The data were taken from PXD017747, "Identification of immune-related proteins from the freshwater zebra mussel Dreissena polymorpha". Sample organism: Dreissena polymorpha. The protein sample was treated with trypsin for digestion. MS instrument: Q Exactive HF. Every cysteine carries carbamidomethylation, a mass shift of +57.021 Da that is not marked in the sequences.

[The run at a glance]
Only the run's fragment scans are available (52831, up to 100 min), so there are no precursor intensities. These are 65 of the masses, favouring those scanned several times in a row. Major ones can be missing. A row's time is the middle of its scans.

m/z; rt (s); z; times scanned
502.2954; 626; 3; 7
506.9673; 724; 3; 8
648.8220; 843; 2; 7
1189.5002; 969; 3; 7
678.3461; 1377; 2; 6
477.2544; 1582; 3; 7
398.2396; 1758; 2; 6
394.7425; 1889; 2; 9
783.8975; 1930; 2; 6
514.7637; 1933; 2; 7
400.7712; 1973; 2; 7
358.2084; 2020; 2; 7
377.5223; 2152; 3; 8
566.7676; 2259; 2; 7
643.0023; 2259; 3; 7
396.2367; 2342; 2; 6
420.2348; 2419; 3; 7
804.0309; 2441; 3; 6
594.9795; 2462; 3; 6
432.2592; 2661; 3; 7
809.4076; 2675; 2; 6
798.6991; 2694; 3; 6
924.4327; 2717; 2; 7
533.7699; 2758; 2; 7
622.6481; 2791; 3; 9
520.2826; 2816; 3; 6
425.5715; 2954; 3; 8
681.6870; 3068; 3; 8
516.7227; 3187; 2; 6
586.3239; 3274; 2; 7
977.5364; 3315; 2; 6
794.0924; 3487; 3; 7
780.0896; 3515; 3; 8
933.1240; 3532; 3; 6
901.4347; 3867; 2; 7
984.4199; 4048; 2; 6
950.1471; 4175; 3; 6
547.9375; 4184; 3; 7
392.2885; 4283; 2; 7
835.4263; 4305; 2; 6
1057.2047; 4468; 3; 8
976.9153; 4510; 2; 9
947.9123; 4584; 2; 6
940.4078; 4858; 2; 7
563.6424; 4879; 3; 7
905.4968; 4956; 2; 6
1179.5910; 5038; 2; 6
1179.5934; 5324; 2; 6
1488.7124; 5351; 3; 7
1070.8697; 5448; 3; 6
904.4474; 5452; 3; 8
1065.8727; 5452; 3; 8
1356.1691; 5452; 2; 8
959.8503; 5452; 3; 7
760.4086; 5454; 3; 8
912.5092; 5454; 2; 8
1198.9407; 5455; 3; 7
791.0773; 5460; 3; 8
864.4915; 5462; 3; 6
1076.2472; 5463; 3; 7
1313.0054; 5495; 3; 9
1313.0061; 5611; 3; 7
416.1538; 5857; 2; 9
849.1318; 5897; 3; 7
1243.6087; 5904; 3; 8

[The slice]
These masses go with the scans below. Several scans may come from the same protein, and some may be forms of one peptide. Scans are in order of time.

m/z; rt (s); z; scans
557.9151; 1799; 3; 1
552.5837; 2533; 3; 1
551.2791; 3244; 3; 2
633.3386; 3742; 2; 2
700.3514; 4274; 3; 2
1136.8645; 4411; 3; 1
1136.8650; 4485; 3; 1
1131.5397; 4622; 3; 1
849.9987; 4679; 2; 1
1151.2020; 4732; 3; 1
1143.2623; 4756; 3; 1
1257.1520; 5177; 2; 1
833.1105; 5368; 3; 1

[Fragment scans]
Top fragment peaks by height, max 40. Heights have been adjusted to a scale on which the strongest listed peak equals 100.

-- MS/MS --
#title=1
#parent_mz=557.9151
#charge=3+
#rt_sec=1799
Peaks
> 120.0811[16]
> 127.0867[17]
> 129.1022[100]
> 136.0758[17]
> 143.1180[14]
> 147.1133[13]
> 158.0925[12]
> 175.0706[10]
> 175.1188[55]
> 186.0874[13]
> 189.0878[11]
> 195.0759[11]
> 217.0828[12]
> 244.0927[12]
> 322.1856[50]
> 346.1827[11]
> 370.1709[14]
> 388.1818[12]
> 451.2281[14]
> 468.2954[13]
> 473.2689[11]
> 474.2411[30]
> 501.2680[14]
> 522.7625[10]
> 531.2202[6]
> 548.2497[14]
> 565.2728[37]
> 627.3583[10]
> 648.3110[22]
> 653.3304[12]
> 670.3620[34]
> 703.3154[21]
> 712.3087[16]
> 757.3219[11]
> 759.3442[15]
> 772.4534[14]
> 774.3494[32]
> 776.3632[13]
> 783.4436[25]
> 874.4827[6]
Peptide: DSKGISEDQM[Oxidation]NEFR
Match probability: 99%
Explained peaks:
120.0811  imm(F)
158.0925  y1-NH3
175.0706  a2
175.1188  y1
322.1856  y2
370.1709  b4-H2O
388.1818  b4
451.2281  y3
473.2689  a5
501.2680  b5
548.2497  y4-NH3
565.2728  y4
648.3110  y5-CH4SO
712.3087  y5
776.3632  y6-CH4SO

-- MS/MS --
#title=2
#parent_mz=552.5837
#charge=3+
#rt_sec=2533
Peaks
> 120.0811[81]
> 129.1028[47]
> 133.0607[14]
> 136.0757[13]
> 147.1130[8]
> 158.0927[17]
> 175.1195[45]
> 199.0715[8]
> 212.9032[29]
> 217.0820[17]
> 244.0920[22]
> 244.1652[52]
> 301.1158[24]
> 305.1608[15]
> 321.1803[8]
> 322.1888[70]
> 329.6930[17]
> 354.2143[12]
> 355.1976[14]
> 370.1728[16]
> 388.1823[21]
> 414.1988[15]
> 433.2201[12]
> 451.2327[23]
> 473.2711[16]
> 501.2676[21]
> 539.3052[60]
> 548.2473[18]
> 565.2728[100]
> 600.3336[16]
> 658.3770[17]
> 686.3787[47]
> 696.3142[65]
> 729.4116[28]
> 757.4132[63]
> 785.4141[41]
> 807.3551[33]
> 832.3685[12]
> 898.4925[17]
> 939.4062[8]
Relative to scan 1, this peptide measures about 15.99 Da lighter. Recurring here: that scan's b4, b5, y1, y2, y3 and y4. Moved by the same mass: that scan's y5 to 696.3142.
Peptide: DSKGISEDQMNEFR
Match probability: 99%
Explained peaks:
120.0811  imm(F)
158.0927  y1-NH3
175.1195  y1
199.0715  int. SE-H2O
217.0820  int. SE
244.0920  int. DQ
305.1608  y2-NH3
322.1888  y2
370.1728  b4-H2O
388.1823  b4
433.2201  y3-H2O
451.2327  y3
473.2711  a5
501.2676  b5
548.2473  y4-NH3
565.2728  y4
696.3142  y5
807.3551  y6-NH3
832.3685  b8
939.4062  y7

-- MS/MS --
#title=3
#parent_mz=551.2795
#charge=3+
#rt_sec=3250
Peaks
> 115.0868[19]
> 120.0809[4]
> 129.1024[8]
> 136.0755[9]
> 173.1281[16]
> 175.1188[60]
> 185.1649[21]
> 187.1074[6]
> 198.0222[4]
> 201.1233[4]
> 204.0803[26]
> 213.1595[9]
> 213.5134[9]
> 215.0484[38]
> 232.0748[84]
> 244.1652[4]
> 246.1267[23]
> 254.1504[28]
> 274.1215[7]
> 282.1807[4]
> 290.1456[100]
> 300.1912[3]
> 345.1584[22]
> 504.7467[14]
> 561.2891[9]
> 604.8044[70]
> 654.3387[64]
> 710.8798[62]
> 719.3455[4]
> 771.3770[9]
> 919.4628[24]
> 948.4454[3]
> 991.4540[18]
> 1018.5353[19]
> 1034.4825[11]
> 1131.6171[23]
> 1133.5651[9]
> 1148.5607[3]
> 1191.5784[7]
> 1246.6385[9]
Peptide: ACLVSLGYNIRDDR
Match probability: 99%
Explained peaks:
136.0755  imm(Y)
173.1281  int. SL-CO
175.1188  y1
185.1649  int. LV-CO
187.1074  int. VS
201.1233  int. SL
204.0803  a2
213.1595  int. LV
232.0748  b2
246.1267  int. CL-CO
274.1215  int. CL
282.1807  int. LVS-H2O
290.1456  y2
300.1912  int. LVS
345.1584  b3
504.7467  y8^2
561.2891  y9^2
604.8044  y10^2
654.3387  y11^2
710.8798  y12^2
771.3770  y6-NH3
991.4540  y8-NH3
1191.5784  y10-NH3

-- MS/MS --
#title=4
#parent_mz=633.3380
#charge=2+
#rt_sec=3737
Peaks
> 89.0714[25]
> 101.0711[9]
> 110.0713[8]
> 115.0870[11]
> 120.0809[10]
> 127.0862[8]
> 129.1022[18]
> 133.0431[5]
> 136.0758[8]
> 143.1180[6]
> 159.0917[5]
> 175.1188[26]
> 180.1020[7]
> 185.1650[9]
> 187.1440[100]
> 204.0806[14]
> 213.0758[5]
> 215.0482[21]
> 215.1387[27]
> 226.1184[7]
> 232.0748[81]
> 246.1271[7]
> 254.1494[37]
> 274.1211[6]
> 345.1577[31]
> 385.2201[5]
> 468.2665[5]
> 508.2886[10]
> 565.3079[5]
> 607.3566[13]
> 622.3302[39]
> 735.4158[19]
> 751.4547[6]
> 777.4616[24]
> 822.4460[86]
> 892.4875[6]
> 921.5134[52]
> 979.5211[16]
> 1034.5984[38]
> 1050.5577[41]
Relative to scan 3, this peptide measures about 386.16 Da lighter. The peaks in common include that scan's b2, b3 and y1.
Peptide: ACLVSLGYNIR
Match probability: 99%
Explained peaks:
133.0431  imm(C(cam))
136.0758  imm(Y)
175.1188  y1
204.0806  a2
232.0748  b2
246.1271  int. CL-CO
274.1211  int. CL
345.1577  b3
385.2201  y3-NH3
565.3079  y4
622.3302  y5
735.4158  y6
822.4460  y7
921.5134  y8
1034.5984  y9

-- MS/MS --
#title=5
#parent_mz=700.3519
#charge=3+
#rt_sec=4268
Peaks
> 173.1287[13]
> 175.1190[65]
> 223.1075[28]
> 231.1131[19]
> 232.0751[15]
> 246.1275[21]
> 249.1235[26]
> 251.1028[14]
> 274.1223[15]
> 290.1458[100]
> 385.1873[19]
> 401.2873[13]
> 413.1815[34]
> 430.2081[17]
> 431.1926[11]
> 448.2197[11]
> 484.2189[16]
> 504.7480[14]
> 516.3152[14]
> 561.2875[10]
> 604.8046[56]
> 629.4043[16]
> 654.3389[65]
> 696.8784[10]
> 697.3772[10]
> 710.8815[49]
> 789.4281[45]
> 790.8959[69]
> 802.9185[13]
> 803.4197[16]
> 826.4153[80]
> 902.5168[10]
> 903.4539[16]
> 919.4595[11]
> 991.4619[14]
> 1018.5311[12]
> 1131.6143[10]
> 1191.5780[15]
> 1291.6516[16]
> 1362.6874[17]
Against scan 3, the neutral mass is about 447.22 Da heavier. The peaks in common include scan 3's y1, y2, y8^2, y9^2, y10^2, y11^2 and y12^2.
Peptide: EFK[Carbamyl]ACLVSLGYNIRDDR
Match probability: 85%
Explained peaks:
175.1190  y1
232.0751  int. AC
246.1275  int. CL-CO
249.1235  a2
274.1223  int. CL
290.1458  y2
430.2081  b3-H2O
431.1926  b3-NH3
448.2197  b3
504.7480  y8^2
561.2875  y9^2
604.8046  y10^2
654.3389  y11^2
710.8815  y12^2
790.8959  y13^2
826.4153  y14^2
903.4539  y15-NH3^2
991.4619  y8-NH3
1191.5780  y10-NH3

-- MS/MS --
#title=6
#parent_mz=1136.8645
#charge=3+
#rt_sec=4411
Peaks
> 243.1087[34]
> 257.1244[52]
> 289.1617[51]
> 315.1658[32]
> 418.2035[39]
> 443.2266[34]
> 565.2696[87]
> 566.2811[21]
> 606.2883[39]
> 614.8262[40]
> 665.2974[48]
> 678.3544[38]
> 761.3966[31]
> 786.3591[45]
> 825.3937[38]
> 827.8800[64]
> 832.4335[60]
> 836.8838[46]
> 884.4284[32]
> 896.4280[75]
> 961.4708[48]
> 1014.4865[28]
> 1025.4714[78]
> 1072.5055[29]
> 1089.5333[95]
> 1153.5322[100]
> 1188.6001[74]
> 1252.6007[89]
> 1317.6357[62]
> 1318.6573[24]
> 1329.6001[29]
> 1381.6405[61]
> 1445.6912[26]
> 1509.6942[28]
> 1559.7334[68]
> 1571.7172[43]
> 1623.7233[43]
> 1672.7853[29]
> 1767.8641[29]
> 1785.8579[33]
Peptide: SVQQYKPHMDDLETINQEVQEAM[Oxidation]IFENR
Match probability: 99%
Explained peaks:
243.1087  int. NQ
257.1244  int. QQ
289.1617  y2
315.1658  b3
418.2035  y3
443.2266  b4
565.2696  y4
606.2883  b5
665.2974  b11^2
678.3544  y5
761.3966  y6-CH4SO
786.3591  b13^2
825.3937  y6
827.8800  b14-H2O^2
832.4335  y7-CH4SO
836.8838  b14^2
884.4284  b15-H2O^2
896.4280  y7
961.4708  y8-CH4SO
1014.4865  b17^2
1025.4714  y8
1089.5333  y9-CH4SO
1153.5322  y9
1188.6001  y10-CH4SO
1252.6007  y10
1317.6357  y11-CH4SO
1329.6001  b11
1381.6405  y11
1445.6912  y12-CH4SO
1509.6942  y12
1559.7334  y13-CH4SO
1571.7172  b13
1623.7233  y13
1672.7853  b14
1785.8579  b15

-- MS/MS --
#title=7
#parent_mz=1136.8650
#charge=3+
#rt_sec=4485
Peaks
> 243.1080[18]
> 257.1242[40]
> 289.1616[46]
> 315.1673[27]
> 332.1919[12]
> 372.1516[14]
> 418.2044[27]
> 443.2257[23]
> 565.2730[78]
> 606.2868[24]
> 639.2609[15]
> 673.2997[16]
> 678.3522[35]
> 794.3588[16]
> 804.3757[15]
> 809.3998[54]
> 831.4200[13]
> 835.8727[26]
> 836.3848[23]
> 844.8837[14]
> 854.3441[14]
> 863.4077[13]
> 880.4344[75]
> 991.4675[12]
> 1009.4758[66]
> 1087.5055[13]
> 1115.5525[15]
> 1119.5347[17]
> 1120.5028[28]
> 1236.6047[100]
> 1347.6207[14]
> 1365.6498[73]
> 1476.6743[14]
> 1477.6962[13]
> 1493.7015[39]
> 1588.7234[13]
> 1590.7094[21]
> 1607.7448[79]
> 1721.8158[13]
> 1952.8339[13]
Same precursor as scan 6. A modification may sit on another residue here, which would move the fragments between the two sites. The peaks in common include that scan's b3, b4, b5, y2, y3, y4 and y5.
Peptide: SVQQYKPHM[Oxidation]DDLETINQEVQEAMIFENR
Match probability: 99%
Explained peaks:
243.1080  int. NQ
257.1242  int. QQ
289.1616  y2
315.1673  b3
372.1516  int. NQE
418.2044  y3
443.2257  b4
565.2730  y4
606.2868  b5
673.2997  b11^2
678.3522  y5
794.3588  b13^2
804.3757  y13^2
809.3998  y6
835.8727  b14-H2O^2
844.8837  b14^2
863.4077  y7-NH3
880.4344  y7
991.4675  y8-H2O
1009.4758  y8
1119.5347  y9-H2O
1120.5028  y9-NH3
1236.6047  y10
1347.6207  y11-H2O
1365.6498  y11
1476.6743  y12-NH3
1493.7015  y12
1590.7094  y13-NH3
1607.7448  y13

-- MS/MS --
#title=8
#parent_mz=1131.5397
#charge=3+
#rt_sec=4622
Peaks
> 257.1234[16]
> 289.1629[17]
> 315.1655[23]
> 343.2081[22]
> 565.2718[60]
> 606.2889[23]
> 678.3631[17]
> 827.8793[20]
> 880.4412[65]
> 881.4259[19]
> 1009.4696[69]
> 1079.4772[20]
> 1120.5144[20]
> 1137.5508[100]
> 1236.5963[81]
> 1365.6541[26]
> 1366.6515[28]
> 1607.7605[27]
Relative to scan 6, the neutral mass is about 15.97 Da lighter. Recurring here: scan 6's b3, b5, y2, y4 and y5. Moved by the same mass: scan 6's y7 to 880.4412, y9 to 1137.5508, y11 to 1365.6541, y13 to 1607.7605.
Peptide: SVQQYKPHMDDLETINQEVQEAMIFENR
Match probability: 90%
Explained peaks:
257.1234  int. QQ
289.1629  y2
315.1655  b3
565.2718  y4
606.2889  b5
678.3631  y5
827.8793  b14-H2O^2
880.4412  y7
1009.4696  y8
1120.5144  y9-NH3
1137.5508  y9
1236.5963  y10
1365.6541  y11
1366.6515  y11 M+1
1607.7605  y13

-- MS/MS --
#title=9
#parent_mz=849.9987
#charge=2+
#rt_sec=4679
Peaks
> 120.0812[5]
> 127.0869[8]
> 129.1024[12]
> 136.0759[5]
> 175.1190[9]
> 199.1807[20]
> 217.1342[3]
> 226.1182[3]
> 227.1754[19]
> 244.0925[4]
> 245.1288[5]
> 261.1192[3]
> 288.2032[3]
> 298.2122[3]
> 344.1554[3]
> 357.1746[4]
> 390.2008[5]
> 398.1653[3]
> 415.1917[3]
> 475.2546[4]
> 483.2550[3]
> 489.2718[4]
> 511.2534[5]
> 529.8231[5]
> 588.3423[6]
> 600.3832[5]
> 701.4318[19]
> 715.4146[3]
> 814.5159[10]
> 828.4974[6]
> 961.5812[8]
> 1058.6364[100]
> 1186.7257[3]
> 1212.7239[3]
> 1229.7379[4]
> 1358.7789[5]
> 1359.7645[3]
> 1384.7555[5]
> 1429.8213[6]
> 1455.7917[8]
Peptide: ILAGDK[Carbamyl]PFITAQILR
Match probability: 90%
Explained peaks:
120.0812  imm(F)
175.1190  y1
199.1807  a2
217.1342  int. PF-CO
227.1754  b2
244.0925  int. AGD
245.1288  int. PF
288.2032  y2
298.2122  b3
344.1554  int. GDK[Carbamyl]
357.1746  int. LAGD
415.1917  int. AGDK[Carbamyl]
529.8231  y9^2
600.3832  y5
701.4318  y6
814.5159  y7
961.5812  y8
1058.6364  y9
1229.7379  y10
1384.7555  y12-NH3
1455.7917  y13-NH3

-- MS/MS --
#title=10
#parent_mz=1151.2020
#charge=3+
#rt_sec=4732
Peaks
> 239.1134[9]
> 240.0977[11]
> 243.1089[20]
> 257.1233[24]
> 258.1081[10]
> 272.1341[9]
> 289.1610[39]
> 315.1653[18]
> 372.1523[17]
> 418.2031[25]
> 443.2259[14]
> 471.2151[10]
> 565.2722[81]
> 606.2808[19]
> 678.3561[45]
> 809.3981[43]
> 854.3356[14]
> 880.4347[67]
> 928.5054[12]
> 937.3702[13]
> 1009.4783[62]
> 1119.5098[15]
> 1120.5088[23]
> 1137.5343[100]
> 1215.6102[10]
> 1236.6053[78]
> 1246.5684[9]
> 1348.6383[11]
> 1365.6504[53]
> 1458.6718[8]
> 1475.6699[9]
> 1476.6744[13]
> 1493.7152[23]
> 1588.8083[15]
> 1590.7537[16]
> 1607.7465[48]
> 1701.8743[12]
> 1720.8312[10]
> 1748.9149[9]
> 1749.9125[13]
Against scan 7, this peptide measures about 43.01 Da heavier. Recurring here: that scan's y5, y6, y7, y8, y10, y11, y12 and y13.
Peptide: SVQQYK[Carbamyl]PHM[Oxidation]DDLETINQEVQEAMIFENR
Match probability: 85%
Explained peaks:
240.0977  int. QE-H2O
243.1089  int. NQ
257.1233  int. QQ
258.1081  int. QE
272.1341  y2-NH3
289.1610  y2
315.1653  b3
372.1523  int. NQE
418.2031  y3
443.2259  b4
565.2722  y4
606.2808  b5
678.3561  y5
809.3981  y6
880.4347  y7
1009.4783  y8
1119.5098  y9-H2O
1120.5088  y9-NH3
1137.5343  y9
1236.6053  y10
1365.6504  y11
1476.6744  y12-NH3
1493.7152  y12
1607.7465  y13
1720.8312  y14

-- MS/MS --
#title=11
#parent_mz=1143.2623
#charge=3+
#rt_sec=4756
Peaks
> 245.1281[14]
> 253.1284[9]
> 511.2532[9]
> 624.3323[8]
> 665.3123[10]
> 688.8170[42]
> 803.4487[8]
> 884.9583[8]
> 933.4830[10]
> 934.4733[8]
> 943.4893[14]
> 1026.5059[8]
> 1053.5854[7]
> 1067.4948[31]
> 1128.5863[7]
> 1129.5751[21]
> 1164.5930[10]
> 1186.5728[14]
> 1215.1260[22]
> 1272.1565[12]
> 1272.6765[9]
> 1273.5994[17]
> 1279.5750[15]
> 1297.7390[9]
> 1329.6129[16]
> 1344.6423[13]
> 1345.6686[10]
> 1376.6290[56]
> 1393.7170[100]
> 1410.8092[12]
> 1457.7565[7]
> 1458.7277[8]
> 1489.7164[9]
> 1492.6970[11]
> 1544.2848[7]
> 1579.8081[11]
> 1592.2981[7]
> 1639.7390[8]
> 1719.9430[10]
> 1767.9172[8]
Peptide: no peptide assigned

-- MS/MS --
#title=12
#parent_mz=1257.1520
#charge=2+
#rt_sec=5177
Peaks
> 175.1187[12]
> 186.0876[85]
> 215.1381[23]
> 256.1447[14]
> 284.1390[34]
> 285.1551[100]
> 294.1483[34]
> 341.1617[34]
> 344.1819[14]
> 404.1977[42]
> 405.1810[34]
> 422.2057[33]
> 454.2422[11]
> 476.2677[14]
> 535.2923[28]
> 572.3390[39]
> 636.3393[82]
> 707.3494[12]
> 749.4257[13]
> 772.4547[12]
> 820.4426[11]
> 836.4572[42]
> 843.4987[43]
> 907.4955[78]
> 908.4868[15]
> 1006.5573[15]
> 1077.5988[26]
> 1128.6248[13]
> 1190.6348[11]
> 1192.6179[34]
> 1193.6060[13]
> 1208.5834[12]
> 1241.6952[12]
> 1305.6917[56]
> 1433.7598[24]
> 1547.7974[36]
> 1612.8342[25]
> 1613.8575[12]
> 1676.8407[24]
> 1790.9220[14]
Peptide: ANVVGPWIENQLDAVASITIQM[Oxidation]K
Match probability: 99%
Explained peaks:
186.0876  b2
215.1381  int. IT
256.1447  int. PW-CO
284.1390  int. PW
285.1551  b3
294.1483  y2
341.1617  int. GPW
404.1977  y3-H2O
405.1810  y3-NH3
422.2057  y3
454.2422  int. GPWI
535.2923  y4
572.3390  y5-CH4SO
636.3393  y5
707.3494  b7-NH3
749.4257  y6
772.4547  y7-CH4SO
820.4426  b8-NH3
836.4572  y7
907.4955  y8
1006.5573  y9
1077.5988  y10
1128.6248  y11-CH4SO
1192.6179  y11
1208.5834  b11
1305.6917  y12
1433.7598  y13
1547.7974  y14
1676.8407  y15

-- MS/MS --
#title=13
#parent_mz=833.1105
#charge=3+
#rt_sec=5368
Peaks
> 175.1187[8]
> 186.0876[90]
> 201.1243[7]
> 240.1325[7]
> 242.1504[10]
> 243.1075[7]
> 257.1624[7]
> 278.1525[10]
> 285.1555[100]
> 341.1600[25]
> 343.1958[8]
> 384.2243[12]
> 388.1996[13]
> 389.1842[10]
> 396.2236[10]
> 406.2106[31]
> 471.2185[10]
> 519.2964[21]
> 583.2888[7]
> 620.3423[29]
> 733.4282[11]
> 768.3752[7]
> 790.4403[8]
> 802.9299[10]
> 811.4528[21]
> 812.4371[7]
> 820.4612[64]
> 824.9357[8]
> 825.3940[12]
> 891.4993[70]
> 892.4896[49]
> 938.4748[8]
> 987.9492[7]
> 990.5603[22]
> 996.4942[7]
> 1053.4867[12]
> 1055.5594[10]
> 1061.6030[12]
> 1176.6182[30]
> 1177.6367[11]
Against scan 12, this peptide measures about 15.98 Da lighter. Recurring here: that scan's b2 and b3. Shifted by that mass: that scan's y7 to 820.4612, y8 to 891.4993, y9 to 990.5603, y10 to 1061.6030, y11 to 1176.6182.
Peptide: ANVVGPWIENQLDAVASITIQMK
Match probability: 99%
Explained peaks:
186.0876  b2
201.1243  int. SI
242.1504  int. QL
243.1075  int. NQ
257.1624  a3
278.1525  y2
285.1555  b3
341.1600  int. GPW
343.1958  int. TIQ
384.2243  b4
388.1996  y3-H2O
389.1842  y3-NH3
406.2106  y3
471.2185  int. NQLD
519.2964  y4
620.3423  y5
733.4282  y6
820.4612  y7
891.4993  y8
990.5603  y9
1061.6030  y10
1176.6182  y11

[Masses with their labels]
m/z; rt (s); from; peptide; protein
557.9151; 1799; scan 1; DSKGISEDQM[Oxidation]NEFR; F-actin cross-linking protein (A0A9D4KXE1)
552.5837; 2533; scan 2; DSKGISEDQMNEFR; F-actin cross-linking protein (A0A9D4KXE1)
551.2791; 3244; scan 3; ACLVSLGYNIRDDR; F-actin cross-linking protein (A0A9D4KXE1)
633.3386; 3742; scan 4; ACLVSLGYNIR; F-actin cross-linking protein (A0A9D4KXE1)
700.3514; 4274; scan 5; EFK[Carbamyl]ACLVSLGYNIRDDR; F-actin cross-linking protein (A0A9D4KXE1)
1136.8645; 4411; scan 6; SVQQYKPHMDDLETINQEVQEAM[Oxidation]IFENR; F-actin cross-linking protein (A0A9D4KXE1)
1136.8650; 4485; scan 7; SVQQYKPHM[Oxidation]DDLETINQEVQEAMIFENR; F-actin cross-linking protein (A0A9D4KXE1)
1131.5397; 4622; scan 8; SVQQYKPHMDDLETINQEVQEAMIFENR; F-actin cross-linking protein (A0A9D4KXE1)
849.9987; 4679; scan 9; ILAGDK[Carbamyl]PFITAQILR; F-actin cross-linking protein (A0A9D4KXE1)
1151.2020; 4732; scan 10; SVQQYK[Carbamyl]PHM[Oxidation]DDLETINQEVQEAMIFENR; F-actin cross-linking protein (A0A9D4KXE1)
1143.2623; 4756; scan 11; unknown; -
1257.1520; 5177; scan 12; ANVVGPWIENQLDAVASITIQM[Oxidation]K; F-actin cross-linking protein (A0A9D4KXE1)
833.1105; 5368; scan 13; ANVVGPWIENQLDAVASITIQMK; F-actin cross-linking protein (A0A9D4KXE1)

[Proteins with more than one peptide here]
- Scans 1, 2, 3, 4, 5, 6, 7, 8, 9, 10, 12 and 13: 7 peptides of F-actin cross-linking protein (DPMN_090261, A0A9D4KXE1). These scans cover residues 637-659, 675-702, 737-750, 768-784 and 833-847 of its 927 residues.